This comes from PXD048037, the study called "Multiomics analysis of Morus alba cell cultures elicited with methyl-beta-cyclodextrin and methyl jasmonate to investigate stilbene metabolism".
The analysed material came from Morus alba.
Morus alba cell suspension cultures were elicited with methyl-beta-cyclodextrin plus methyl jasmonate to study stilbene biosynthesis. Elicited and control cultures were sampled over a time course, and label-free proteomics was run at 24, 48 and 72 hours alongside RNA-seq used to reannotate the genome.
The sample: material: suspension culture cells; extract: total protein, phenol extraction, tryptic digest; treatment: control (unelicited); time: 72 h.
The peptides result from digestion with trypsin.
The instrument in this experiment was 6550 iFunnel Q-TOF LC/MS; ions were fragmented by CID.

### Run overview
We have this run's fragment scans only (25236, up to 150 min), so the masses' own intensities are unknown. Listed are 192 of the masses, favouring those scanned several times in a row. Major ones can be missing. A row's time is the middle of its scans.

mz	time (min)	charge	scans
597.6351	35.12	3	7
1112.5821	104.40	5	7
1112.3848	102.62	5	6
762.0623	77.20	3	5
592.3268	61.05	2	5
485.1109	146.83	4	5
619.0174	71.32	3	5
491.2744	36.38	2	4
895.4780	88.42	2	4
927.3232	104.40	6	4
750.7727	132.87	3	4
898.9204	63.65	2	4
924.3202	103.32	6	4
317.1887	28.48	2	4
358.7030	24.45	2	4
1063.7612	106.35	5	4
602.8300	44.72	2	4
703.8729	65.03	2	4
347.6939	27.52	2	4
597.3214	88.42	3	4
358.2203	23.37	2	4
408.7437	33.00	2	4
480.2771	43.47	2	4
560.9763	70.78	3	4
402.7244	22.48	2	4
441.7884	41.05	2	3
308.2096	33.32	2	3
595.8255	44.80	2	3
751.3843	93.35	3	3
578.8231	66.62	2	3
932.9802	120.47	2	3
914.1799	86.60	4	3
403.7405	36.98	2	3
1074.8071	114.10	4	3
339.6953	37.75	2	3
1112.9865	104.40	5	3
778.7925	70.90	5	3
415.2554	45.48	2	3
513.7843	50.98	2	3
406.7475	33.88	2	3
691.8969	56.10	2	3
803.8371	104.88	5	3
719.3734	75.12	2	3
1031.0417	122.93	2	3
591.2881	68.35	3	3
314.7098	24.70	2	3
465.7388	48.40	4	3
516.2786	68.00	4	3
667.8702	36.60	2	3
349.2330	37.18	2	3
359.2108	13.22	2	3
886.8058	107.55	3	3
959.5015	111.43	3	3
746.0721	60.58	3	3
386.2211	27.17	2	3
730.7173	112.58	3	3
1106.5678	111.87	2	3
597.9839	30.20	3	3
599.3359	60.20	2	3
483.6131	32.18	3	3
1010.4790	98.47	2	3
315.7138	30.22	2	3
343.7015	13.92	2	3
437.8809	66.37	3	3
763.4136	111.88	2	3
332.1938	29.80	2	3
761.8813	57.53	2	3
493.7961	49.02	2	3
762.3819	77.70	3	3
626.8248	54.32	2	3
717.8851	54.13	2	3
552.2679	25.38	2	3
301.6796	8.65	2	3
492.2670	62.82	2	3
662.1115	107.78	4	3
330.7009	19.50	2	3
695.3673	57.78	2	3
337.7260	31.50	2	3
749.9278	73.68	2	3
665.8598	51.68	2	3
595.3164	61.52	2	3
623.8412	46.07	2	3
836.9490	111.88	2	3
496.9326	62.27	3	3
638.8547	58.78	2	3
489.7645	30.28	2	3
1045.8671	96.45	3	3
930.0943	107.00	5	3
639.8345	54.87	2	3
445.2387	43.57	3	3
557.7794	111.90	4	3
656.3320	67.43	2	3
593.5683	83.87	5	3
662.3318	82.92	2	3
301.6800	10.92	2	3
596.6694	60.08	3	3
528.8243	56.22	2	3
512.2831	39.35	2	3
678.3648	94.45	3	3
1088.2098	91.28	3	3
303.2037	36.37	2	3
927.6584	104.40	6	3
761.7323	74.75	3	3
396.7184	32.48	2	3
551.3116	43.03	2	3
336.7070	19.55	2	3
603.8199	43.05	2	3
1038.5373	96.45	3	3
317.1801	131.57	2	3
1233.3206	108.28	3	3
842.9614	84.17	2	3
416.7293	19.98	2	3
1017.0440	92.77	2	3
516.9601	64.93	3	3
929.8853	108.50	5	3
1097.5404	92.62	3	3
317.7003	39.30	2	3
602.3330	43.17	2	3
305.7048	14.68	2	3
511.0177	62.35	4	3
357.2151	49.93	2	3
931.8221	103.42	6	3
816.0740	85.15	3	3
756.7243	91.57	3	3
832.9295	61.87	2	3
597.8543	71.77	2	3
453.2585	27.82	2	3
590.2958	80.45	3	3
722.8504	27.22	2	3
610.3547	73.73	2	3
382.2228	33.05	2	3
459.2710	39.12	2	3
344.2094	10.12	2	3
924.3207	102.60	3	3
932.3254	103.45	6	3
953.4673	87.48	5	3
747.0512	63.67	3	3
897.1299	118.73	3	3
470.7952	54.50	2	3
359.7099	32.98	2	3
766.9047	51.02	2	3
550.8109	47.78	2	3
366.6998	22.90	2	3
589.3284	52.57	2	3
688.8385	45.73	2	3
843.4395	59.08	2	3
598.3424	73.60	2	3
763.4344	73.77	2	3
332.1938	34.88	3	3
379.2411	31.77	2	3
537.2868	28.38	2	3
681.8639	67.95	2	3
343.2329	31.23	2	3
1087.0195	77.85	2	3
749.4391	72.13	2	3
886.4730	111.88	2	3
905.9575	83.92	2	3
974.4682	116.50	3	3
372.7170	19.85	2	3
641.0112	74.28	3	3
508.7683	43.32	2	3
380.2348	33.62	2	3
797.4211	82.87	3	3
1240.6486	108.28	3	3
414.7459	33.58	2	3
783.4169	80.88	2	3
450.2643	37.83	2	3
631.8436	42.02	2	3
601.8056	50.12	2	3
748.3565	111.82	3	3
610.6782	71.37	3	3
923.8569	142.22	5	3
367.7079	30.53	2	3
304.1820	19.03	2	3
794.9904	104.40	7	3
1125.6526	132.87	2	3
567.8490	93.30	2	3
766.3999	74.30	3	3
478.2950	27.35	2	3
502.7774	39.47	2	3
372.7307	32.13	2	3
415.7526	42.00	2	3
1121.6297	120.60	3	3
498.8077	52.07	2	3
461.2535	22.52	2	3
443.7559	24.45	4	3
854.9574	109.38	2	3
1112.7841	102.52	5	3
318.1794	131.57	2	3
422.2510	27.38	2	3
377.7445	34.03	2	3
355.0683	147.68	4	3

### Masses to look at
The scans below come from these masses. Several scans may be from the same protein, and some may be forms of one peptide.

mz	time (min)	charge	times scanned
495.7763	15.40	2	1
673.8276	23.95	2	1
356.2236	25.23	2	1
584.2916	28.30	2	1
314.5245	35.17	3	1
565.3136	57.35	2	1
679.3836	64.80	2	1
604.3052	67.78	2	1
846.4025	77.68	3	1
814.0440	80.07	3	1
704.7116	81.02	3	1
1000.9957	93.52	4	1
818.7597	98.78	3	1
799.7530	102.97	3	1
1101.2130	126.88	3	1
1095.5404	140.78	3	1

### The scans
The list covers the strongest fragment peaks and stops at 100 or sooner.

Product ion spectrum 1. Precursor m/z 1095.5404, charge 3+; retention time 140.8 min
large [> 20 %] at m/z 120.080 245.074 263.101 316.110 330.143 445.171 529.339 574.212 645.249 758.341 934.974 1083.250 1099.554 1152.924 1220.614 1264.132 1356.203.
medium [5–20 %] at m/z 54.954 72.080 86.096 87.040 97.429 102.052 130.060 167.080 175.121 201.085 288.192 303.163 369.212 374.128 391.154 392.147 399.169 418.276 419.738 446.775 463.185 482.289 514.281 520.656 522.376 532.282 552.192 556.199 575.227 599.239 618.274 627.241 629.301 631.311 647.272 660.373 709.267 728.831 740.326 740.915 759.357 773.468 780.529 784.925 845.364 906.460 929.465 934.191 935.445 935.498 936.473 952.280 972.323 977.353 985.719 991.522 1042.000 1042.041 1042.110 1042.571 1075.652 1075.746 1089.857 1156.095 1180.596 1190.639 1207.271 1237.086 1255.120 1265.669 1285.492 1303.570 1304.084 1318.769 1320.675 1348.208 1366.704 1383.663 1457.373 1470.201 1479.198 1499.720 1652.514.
Fragment ions:
175.121,y1 +R
529.339,y4 +QLL
773.468,y6 +IM
740.915,y12++
906.460,y15++ +EDS
934.974,y16++ +G
991.522,y17++ +L
1042.041,y18++ +T
1099.554,y19++ +D
1156.095,y20++ +L
1220.614,y21++ +E
1264.132,y22++ +S
1320.675,y23++ +I
1356.203,y24++ +A
330.143,b3 +[Gln->pyro-Glu]-QAF
445.171,b4 +D
574.212,b5 +E
645.249,b6 +A
758.341,b7 +I
845.364,b8 +S
1303.570,b12
1255.120,y22-H2O++
556.199,b5-H2O
627.241,b6-H2O
740.326,b7-H2O
1304.084,b24-H2O++
1089.857,precursor-NH3+++
201.085,internal EA
263.101,internal FD
392.147,internal FDE
463.185,internal AFDE
86.096,immonium L/I
120.080,immonium F
Top candidate: [Gln->pyro-Glu]-QAFDEAISELDTLGEDSYKDSTLIMQLLR
Probability: 99%
Protein: 14-3-3 protein 4 (L484_008661, W9RXJ7, Morus notabilis)

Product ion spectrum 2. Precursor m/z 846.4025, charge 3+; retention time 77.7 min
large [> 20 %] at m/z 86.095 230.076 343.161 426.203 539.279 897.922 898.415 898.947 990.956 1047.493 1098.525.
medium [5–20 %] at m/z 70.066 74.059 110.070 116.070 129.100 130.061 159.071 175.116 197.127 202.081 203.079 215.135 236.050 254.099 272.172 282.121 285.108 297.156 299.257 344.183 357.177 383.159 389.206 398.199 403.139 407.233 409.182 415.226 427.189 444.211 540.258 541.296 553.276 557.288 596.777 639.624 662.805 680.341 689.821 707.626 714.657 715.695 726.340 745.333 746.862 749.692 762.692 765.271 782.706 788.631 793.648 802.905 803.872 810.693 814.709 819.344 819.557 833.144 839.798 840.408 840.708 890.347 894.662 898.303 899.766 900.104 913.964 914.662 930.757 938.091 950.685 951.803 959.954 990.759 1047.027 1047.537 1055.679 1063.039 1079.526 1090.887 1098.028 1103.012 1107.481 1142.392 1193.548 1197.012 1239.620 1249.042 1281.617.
Fragment ions:
74.059,y1++ +K
1047.537,y10
689.821,y13++ +TDD
803.872,y15++ +DI
897.922,y17++ +TS
990.956,y18++ +W
1047.493,y19++ +L
1098.028,y20++ +T
230.076,b2 +DN
343.161,b3 +L
444.211,b4 +T
557.288,b5 +L
426.203,b4-H2O
427.189,b4-NH3
539.279,b5-H2O
540.258,b5-NH3
726.340,b6-NH3
202.081,a2
840.408,precursor-H2O+++
86.095,immonium L/I
1098.525,y20++ isotope
Top candidate: DNLTLWTSDITDDAGDEIKEASK
Probability: 90%
Protein: 14-3-3 protein 4 (L484_008661, W9RXJ7, Morus notabilis)

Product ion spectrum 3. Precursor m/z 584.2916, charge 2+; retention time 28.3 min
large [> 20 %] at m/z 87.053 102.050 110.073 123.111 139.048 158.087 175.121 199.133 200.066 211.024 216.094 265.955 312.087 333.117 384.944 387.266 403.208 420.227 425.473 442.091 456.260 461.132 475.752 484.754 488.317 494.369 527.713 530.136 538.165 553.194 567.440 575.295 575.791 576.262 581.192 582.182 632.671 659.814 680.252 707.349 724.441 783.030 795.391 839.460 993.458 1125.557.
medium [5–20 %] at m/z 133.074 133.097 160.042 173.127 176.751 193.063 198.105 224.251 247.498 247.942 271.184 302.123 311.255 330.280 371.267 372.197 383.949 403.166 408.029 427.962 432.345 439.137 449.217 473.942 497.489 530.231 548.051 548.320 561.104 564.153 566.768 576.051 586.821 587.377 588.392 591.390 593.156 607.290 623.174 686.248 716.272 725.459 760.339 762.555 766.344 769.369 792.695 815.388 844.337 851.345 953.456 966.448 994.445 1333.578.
Fragment ions:
175.121,y1 +R
387.266,y3 +VI
488.317,y4 +T
587.377,y5 +V
724.441,y6 +H
839.460,y7 +D
484.754,y8++ +E
200.066,b2 +[Formyl]-GN
581.192,b5 +EDH
680.252,b6 +V
993.458,b9 +TVI
475.752,y8-H2O++
312.087,b3-NH3
553.194,a5
575.295,precursor-H2O++
87.053,immonium N
110.073,immonium H
Top candidate: [Formyl]-GNEDHVTVIR
Probability: 80%
Other contenders: none of these [20%]
Protein: a variant or close relative of 14-3-3 protein 4 (L484_008661, W9RXJ7, Morus notabilis), if the peptide is right

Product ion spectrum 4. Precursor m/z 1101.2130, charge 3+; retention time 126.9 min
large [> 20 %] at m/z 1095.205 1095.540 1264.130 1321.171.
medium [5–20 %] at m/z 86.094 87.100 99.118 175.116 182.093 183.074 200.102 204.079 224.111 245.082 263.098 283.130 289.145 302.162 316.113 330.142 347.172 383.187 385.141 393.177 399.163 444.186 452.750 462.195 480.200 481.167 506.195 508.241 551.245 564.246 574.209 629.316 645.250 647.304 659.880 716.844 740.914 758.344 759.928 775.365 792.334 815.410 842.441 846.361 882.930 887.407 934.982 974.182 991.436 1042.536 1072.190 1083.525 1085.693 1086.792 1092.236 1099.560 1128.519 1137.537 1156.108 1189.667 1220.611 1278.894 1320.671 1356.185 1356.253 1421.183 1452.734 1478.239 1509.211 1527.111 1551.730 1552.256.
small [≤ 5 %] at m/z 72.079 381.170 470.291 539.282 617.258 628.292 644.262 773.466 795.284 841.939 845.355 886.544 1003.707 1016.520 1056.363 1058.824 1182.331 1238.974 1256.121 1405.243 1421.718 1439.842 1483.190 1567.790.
Compared with scan 1, this peptide measures about 17.02 Da heavier. Recurring here: scan 1's y12++, y16++, y19++, y20++, y21++, y22++, y23++ and y24++. Shifted by that mass: that scan's b4 to 462.195, b7 to 775.365.
Fragment ions:
175.116,y1 +R
773.466,y6
886.544,y7 +L
1189.667,y10 +DST
740.914,y12++ +YK
841.939,y14++ +DS
934.982,y16++ +GE
1099.560,y19++ +DTL
1156.108,y20++ +L
1220.611,y21++ +E
1264.130,y22++ +S
1320.671,y23++ +I
1356.185,y24++ +A
1478.239,y26++ +DE
200.102,b2 +QA
347.172,b3 +F
462.195,b4 +D
775.365,b7 +EAI
991.436,b9 +SE
182.093,b2-H2O
183.074,b2-NH3
330.142,b3-NH3
444.186,b4-H2O
574.209,b5-NH3
644.262,b6-H2O
645.250,b6-NH3
758.344,b7-NH3
845.355,b8-NH3
1095.205,precursor-H2O+++
1095.540,precursor-NH3+++
316.113,internal DEA
86.094,immonium L/I
1321.171,y23++ isotope
Top candidate: QAFDEAISELDTLGEDSYKDSTLIMQLLR
Probability: 99%
Protein: 14-3-3 protein 4 (L484_008661, W9RXJ7, Morus notabilis)

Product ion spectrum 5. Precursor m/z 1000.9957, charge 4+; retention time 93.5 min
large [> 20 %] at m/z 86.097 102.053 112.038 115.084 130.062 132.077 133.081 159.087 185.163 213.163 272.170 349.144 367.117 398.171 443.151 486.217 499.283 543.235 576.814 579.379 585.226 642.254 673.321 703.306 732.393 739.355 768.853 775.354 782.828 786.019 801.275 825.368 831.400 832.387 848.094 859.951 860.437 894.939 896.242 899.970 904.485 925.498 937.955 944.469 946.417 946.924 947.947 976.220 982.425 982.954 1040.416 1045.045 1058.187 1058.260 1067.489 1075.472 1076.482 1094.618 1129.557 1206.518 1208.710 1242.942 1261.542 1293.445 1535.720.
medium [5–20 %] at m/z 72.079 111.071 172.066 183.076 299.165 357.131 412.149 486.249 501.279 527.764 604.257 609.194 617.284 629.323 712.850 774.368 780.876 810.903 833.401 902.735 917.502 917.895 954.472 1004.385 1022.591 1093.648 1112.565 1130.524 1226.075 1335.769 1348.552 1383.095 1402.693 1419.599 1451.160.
Fragment ions:
272.170,y2 +PR
501.279,y4 +TQ
673.321,y6 +GD
774.368,y7 +T
831.400,y8 +G
944.469,y9 +L
1129.557,y11 +GQ
1535.720,y14 +NEY
825.368,y15++ +N
946.924,y17++ +WG
982.425,y18++ +A
1075.472,y19++ +W
213.163,b2 +VI
1022.591,b10
732.393,b14++
925.498,b18++
527.764,y10-H2O++
859.951,b17-H2O++
860.437,b17-NH3++
1045.045,b20-H2O++
185.163,a2
486.217,internal LQED
72.079,immonium V
86.097,immonium L/I
102.053,immonium E
Top candidate: VIAVGAFHNLALQEDGTLWAWGNNEYGQLGTGDTQPR selected as M+2
Probability: 85%
Other contenders: none of these [15%]
Protein: 14-3-3 protein 4 (L484_008661, W9RXJ7, Morus notabilis)

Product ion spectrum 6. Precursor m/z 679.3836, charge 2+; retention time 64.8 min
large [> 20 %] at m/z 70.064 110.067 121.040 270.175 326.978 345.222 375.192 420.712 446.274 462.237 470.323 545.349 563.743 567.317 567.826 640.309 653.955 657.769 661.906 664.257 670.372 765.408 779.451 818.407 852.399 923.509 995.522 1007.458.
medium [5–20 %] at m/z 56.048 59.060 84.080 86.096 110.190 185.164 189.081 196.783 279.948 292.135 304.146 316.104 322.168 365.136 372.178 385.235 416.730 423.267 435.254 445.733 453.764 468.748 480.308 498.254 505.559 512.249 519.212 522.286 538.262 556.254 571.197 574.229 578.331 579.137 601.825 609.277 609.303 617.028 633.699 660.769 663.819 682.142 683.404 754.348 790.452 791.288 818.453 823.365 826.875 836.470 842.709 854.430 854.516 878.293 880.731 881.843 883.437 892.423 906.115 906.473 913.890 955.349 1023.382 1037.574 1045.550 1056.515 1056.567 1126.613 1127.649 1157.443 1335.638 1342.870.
Fragment ions:
345.222,y3 +IGR
545.349,y5 +SI
779.451,y7 +PH
836.470,y8 +G
923.509,y9 +S
567.317,y11++ +PL
322.168,b3 +[Gln->pyro-Glu]-QIP
435.254,b4 +L
522.286,b5 +S
1126.613,b11
818.453,y8-H2O
906.473,y9-NH3
883.437,b9-NH3
995.522,b10-H2O
670.372,precursor-H2O++
70.064,immonium P
86.096,immonium L/I
Top candidate: [Gln->pyro-Glu]-QIPLSGPHSIIGR
Probability: 99%
Protein: superoxide dismutase (L484_010230, W9RSS6, Morus notabilis)

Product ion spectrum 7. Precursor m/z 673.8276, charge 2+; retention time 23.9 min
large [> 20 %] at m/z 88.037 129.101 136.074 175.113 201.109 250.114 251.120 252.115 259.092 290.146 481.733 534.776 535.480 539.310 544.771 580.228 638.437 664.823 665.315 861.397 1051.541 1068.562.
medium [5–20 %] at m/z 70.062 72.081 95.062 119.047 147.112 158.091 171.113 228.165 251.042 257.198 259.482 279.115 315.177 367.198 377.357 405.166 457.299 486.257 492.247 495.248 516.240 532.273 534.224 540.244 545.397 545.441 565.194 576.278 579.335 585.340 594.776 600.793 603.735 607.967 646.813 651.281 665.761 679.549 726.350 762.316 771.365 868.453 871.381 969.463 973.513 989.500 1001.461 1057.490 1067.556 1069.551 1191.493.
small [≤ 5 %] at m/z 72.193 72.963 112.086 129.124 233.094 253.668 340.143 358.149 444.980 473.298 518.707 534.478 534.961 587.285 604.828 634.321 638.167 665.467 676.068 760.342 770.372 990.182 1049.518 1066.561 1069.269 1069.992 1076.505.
Fragment ions:
290.146,y2 +DR
405.166,y3 +D
534.224,y4 +E
762.316,y6 +EV
861.397,y7 +V
989.500,y8 +K
495.248,y8++
259.092,b2 +EE
486.257,b4 +VK
1057.490,b9
158.091,y1-NH3
600.793,y10-NH3++
664.823,precursor-H2O++
665.315,precursor-NH3++
72.081,immonium V
112.086,immonium R-NH3
Top candidate: EEVKVEVEDDR
Probability: 99%
Protein: SHSP domain-containing protein (L484_006026, W9QE87, Morus notabilis)

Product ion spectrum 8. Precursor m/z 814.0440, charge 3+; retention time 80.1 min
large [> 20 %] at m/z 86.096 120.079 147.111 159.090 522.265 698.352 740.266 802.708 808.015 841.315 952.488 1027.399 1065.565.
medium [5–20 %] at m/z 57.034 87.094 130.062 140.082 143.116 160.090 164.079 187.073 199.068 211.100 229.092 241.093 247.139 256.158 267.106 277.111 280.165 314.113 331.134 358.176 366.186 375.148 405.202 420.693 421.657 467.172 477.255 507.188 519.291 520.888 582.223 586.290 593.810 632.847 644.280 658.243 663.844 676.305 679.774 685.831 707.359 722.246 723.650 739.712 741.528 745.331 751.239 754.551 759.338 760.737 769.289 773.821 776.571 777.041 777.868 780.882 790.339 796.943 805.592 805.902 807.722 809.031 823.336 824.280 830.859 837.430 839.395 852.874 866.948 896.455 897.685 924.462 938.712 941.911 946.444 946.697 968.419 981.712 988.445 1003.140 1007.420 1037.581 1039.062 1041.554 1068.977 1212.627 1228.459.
Fragment ions:
147.111,y1 +K
467.172,y3 +C[Carbamidomethyl]C[Carbamidomethyl]
740.266,y6 +GTD
841.315,y7 +T
1027.399,y8 +W
1228.459,y10 +NS
522.265,b5
952.488,b9
1065.565,b10 +I
1212.627,b11 +F
663.844,b12++ +N
707.359,b13++ +S
722.246,y6-H2O
824.280,y7-NH3
698.352,b13-H2O++
375.148,internal TGTD
86.096,immonium L/I
120.079,immonium F
159.090,immonium W
Top candidate: AALHEPYLGIFNSWTGTDC[Carbamidomethyl]C[Carbamidomethyl]K
Probability: 99%
Protein: DNA-damage-repair/toleration protein (L484_007962, W9R010, Morus notabilis)

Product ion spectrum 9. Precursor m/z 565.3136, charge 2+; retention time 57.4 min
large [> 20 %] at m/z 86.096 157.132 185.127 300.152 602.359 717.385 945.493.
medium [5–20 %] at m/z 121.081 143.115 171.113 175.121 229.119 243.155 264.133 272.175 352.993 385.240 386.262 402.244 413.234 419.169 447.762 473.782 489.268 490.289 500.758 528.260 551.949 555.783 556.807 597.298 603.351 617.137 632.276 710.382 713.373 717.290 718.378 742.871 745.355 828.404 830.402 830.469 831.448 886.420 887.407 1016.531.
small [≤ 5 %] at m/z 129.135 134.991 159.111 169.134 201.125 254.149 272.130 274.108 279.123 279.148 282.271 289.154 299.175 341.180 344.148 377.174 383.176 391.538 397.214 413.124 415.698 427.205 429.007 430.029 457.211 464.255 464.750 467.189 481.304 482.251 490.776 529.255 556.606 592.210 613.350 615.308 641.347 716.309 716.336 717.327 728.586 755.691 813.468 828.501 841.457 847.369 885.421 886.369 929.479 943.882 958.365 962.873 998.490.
Fragment ions:
175.121,y1 +R
402.244,y3 +LN
489.268,y4 +S
602.359,y5 +L
717.385,y6 +D
830.469,y7 +L
945.493,y8 +D
1016.531,y9 +A
185.127,b2 +LA
300.152,b3 +D
413.234,b4 +L
528.260,b5 +D
641.347,b6 +L
841.457,b8 +SL
272.130,y2-NH3
157.132,a2
385.240,a4
613.350,a6
813.468,a8
229.119,internal DL
86.096,immonium L/I
Top candidate: LADLDLSLNR
Probability: 99%
Protein: DNA-damage-repair/toleration protein (L484_007962, W9R010, Morus notabilis)

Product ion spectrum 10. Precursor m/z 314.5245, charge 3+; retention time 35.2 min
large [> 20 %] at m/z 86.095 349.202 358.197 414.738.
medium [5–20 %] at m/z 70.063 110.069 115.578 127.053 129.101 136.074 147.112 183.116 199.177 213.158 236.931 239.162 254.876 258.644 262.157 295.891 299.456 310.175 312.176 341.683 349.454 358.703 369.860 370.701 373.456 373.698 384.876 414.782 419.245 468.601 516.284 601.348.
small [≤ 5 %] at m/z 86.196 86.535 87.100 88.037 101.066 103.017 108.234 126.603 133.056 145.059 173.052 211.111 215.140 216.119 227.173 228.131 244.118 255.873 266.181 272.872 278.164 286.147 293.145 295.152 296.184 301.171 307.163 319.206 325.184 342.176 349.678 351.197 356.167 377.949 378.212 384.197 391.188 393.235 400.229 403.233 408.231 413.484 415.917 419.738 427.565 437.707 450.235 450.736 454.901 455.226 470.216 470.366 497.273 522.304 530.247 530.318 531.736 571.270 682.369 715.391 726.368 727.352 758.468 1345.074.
Fragment ions:
147.112,y1 +K
530.318,y4 +HFV
601.348,y5 +A
301.171,y5++
715.391,y6 +N
358.197,y6++
414.738,y7++ +L
227.173,b2 +LL
129.101,y1-H2O
349.678,y6-NH3++
199.177,a2
356.167,internal AHF
470.216,internal NAHF
86.095,immonium L/I
110.069,immonium H
Top candidate: LLNAHFVK
Probability: 90%
Protein: Upstream activation factor subunit spp27 (L484_023811, W9RFP1, Morus notabilis)

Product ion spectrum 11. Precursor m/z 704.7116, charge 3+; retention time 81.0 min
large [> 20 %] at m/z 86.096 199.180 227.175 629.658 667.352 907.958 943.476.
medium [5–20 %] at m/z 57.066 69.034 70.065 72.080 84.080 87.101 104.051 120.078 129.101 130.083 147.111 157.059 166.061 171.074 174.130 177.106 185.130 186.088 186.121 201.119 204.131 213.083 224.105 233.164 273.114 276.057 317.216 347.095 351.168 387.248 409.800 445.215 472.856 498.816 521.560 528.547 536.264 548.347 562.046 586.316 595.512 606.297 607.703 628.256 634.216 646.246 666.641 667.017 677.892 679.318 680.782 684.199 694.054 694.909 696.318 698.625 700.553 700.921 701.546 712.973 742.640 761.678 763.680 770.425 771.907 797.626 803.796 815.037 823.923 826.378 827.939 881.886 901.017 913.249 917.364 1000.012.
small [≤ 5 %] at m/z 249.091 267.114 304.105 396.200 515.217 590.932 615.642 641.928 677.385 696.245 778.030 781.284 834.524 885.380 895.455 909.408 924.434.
Fragment ions:
147.111,y1 +K
204.131,y2 +G
317.216,y3 +L
498.816,y9++
548.347,y10++ +V
677.385,y12++ +EE
770.425,y13++ +W
827.939,y14++ +D
907.958,y15++ +C[Carbamidomethyl]
943.476,y16++ +A
1000.012,y17++ +L
227.175,b2 +LL
129.101,y1-H2O
186.121,y2-H2O
199.180,a2
70.065,immonium P
72.080,immonium V
84.080,immonium K-NH3
86.096,immonium L/I
677.892,y12++ isotope
Top candidate: LLAC[Carbamidomethyl]DWEEVRPDVVILGK
Probability: 99%
Protein: Ornithine aminotransferase (L484_005328, W9QV49, Morus notabilis)

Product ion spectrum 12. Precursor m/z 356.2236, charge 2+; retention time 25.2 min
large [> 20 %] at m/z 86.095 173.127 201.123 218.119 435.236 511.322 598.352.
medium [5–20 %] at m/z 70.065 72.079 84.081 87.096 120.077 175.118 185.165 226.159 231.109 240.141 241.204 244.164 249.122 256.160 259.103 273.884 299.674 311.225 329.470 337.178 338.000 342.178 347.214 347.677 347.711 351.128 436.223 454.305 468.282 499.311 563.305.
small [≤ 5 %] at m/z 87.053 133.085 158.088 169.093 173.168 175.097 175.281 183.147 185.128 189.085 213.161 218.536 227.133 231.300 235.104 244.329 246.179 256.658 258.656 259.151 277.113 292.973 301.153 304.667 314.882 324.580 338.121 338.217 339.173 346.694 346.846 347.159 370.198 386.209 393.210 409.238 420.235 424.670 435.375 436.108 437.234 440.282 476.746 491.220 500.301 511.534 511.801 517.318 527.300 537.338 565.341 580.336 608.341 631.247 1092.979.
Fragment ions:
244.164,y2 +PK
454.305,y4 +PI
511.322,y5 +G
598.352,y6 +S
201.123,b2 +LS
468.282,b5 +GPI
565.341,b6 +P
580.336,y6-H2O
173.127,a2
537.338,a6
347.214,precursor-H2O++
347.711,precursor-NH3++
70.065,immonium P
84.081,immonium K-NH3
86.095,immonium L/I
Top candidate: LSGPIPK
Probability: 95%
Protein: DNA-damage-repair/toleration protein (L484_007962, W9R010, Morus notabilis)

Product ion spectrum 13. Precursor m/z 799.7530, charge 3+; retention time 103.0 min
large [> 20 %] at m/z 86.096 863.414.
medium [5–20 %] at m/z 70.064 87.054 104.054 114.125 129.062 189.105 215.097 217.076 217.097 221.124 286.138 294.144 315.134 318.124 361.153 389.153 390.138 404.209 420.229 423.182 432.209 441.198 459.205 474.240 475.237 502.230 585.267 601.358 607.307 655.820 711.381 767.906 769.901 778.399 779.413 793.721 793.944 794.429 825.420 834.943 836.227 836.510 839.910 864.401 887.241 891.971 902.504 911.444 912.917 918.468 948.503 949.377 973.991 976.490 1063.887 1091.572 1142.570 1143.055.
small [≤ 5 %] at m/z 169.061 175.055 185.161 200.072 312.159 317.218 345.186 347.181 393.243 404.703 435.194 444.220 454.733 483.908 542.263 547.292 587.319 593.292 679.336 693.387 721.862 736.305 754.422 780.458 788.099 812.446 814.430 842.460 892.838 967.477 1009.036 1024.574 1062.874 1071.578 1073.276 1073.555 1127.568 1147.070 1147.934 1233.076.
Fragment ions:
679.336,y7
863.414,y9 +PS
432.209,y9++
976.490,y10 +I
721.862,y14++
778.399,y15++ +L
834.943,y16++ +L
891.971,y17++ +N
948.503,y18++ +L
1142.570,y22++
217.097,b2 +IC
389.153,b4 +DG
502.230,b5 +I
842.460,b8 +LNL
711.381,b13++
767.906,b14++ +I
1071.578,y11-H2O
769.901,y15-NH3++
1024.574,y20-H2O++
825.420,b8-NH3
973.991,b19-NH3++
1009.036,b20-H2O++
1073.555,b21-H2O++
189.105,a2
361.153,a4
474.240,a5
286.138,internal DGI
70.064,immonium P
86.096,immonium L/I
Top candidate: ICDGILNLLESHLIPSASSAESK
Probability: 99%
Protein: 14-3-3 protein 4 (L484_008661, W9RXJ7, Morus notabilis)

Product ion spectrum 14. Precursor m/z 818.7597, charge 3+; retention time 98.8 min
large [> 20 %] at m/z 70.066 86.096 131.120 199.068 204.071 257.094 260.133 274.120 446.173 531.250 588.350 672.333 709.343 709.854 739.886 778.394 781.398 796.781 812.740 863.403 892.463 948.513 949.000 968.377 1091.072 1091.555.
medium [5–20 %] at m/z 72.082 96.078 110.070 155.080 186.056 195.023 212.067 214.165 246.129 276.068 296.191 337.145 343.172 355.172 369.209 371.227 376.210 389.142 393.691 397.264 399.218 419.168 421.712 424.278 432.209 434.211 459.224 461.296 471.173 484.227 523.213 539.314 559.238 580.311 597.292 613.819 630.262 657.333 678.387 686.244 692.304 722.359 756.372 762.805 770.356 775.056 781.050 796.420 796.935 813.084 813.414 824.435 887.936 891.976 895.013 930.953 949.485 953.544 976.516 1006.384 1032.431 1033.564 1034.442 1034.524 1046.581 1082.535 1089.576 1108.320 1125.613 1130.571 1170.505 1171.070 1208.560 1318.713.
Against scan 13, the neutral mass is about 57.02 Da heavier. Recurring here: scan 13's y9, y9++, y15++, y17++ and y18++. Shifted by that mass, divided by the ion's charge: scan 13's b2 to 274.120, b4 to 446.173, b13++ to 739.886, b14++ to 796.420, y22++ to 1171.070.
Fragment ions:
863.403,y9
432.209,y9++
1089.576,y11 +LI
613.819,y12++ +H
657.333,y13++ +S
778.394,y15++ +LE
891.976,y17++ +NL
948.513,y18++ +L
1033.564,y20++ +GI
1091.072,y21++ +D
1171.070,y22++ +C[Carbamidomethyl]
274.120,b2 +IC[Carbamidomethyl]
389.142,b3 +D
446.173,b4 +G
672.333,b6 +IL
739.886,b13++
796.420,b14++ +I
1082.535,y21-NH3++
246.129,a2
812.740,precursor-H2O+++
813.084,precursor-NH3+++
369.209,internal IPSA
399.218,internal DGIL
70.066,immonium P
86.096,immonium L/I
110.070,immonium H
813.414,precursor-NH3+++ isotope
Top candidate: IC[Carbamidomethyl]DGILNLLESHLIPSASSAESK
Probability: 99%
Protein: 14-3-3 protein 4 (L484_008661, W9RXJ7, Morus notabilis)

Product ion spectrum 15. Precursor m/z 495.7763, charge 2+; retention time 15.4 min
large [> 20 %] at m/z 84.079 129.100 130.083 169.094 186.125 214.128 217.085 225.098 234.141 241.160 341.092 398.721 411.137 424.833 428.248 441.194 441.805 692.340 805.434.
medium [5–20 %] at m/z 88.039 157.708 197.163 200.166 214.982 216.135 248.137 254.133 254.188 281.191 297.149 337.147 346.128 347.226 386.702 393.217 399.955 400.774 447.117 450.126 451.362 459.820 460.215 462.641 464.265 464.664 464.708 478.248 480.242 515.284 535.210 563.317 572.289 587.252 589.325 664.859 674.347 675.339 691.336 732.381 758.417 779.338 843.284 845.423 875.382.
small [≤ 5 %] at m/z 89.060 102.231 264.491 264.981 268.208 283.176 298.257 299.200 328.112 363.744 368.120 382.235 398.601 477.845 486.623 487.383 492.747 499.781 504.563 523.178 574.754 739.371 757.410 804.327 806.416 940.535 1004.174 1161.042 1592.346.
Fragment ions:
234.141,y2 +SK
347.226,y3 +L
692.340,y6 +ESE
805.434,y7 +I
186.125,b2 +GK
428.248,b4 +IE
515.284,b5 +S
757.410,b7 +EL
129.100,y1-H2O
216.135,y2-H2O
674.347,y6-H2O
169.094,b2-NH3
84.079,immonium K-NH3
Top candidate: GKIESELSK
Probability: 99%
Protein: 14-3-3 protein 4 (L484_008661, W9RXJ7, Morus notabilis)

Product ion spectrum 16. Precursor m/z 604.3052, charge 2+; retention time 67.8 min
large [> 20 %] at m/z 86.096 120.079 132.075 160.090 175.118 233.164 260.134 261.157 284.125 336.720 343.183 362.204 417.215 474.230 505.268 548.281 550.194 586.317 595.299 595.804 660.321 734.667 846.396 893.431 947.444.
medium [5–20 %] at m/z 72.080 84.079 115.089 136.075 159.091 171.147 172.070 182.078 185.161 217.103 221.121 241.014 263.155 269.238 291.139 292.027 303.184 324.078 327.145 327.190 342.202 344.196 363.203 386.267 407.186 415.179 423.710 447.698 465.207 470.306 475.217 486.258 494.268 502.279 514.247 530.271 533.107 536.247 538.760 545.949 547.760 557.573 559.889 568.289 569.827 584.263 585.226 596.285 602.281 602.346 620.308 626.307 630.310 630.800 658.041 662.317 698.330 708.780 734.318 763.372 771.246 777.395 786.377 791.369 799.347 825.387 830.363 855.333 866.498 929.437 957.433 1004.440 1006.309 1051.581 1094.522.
Fragment ions:
175.118,y1 +R
417.215,y3 +NQ
660.321,y5 +GW
846.396,y6 +W
423.710,y6++
947.444,y7 +T
474.230,y7++
1094.522,y8 +F
547.760,y8++
261.157,b2 +LF
362.204,b3 +T
548.281,b4 +W
929.437,y7-H2O
538.760,y8-H2O++
344.196,b3-H2O
530.271,b4-H2O
233.164,a2
595.299,precursor-H2O++
86.096,immonium L/I
120.079,immonium F
159.091,immonium W
Top candidate: LFTWGWNQR
Probability: 99%
Protein: 14-3-3 protein 4 (L484_008661, W9RXJ7, Morus notabilis)

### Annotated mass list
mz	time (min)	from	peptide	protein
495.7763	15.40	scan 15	GKIESELSK	14-3-3 protein 4 (W9RXJ7)
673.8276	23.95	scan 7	EEVKVEVEDDR	SHSP domain-containing protein (W9QE87)
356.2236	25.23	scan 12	LSGPIPK	DNA-damage-repair/toleration protein (W9R010)
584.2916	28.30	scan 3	[Formyl]-GNEDHVTVIR (uncertain)	a variant or close relative of 14-3-3 protein 4 (W9RXJ7), if the peptide is right
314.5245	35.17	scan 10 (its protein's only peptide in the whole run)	LLNAHFVK	Upstream activation factor subunit spp27 (W9RFP1) (rests on one peptide)
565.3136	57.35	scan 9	LADLDLSLNR	DNA-damage-repair/toleration protein (W9R010)
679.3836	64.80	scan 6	[Gln->pyro-Glu]-QIPLSGPHSIIGR	superoxide dismutase (W9RSS6)
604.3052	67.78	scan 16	LFTWGWNQR	14-3-3 protein 4 (W9RXJ7)
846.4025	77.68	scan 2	DNLTLWTSDITDDAGDEIKEASK	14-3-3 protein 4 (W9RXJ7)
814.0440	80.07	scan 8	AALHEPYLGIFNSWTGTDC[Carbamidomethyl]C[Carbamidomethyl]K	DNA-damage-repair/toleration protein (W9R010)
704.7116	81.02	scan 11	LLAC[Carbamidomethyl]DWEEVRPDVVILGK	Ornithine aminotransferase (W9QV49)
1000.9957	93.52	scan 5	VIAVGAFHNLALQEDGTLWAWGNNEYGQLGTGDTQPR selected as M+2	14-3-3 protein 4 (W9RXJ7)
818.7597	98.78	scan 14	IC[Carbamidomethyl]DGILNLLESHLIPSASSAESK	14-3-3 protein 4 (W9RXJ7)
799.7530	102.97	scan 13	ICDGILNLLESHLIPSASSAESK	14-3-3 protein 4 (W9RXJ7)
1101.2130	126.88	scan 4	QAFDEAISELDTLGEDSYKDSTLIMQLLR	14-3-3 protein 4 (W9RXJ7)
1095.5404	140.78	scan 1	[Gln->pyro-Glu]-QAFDEAISELDTLGEDSYKDSTLIMQLLR	14-3-3 protein 4 (W9RXJ7)

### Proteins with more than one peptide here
- Scans 1, 2, 4, 5, 13, 14, 15 and 16: 6 peptides of 14-3-3 protein 4 (L484_008661, W9RXJ7, Morus notabilis). These scans cover residues 192-223, 302-353, 410-418 and 552-588 of its 739 residues. Scan 3 may belong here too.
- Scans 8, 9 and 12: 3 peptides of DNA-damage-repair/toleration protein (L484_007962, W9R010, Morus notabilis). These scans cover residues 38-58, 230-239 and 311-317 of its 367 residues.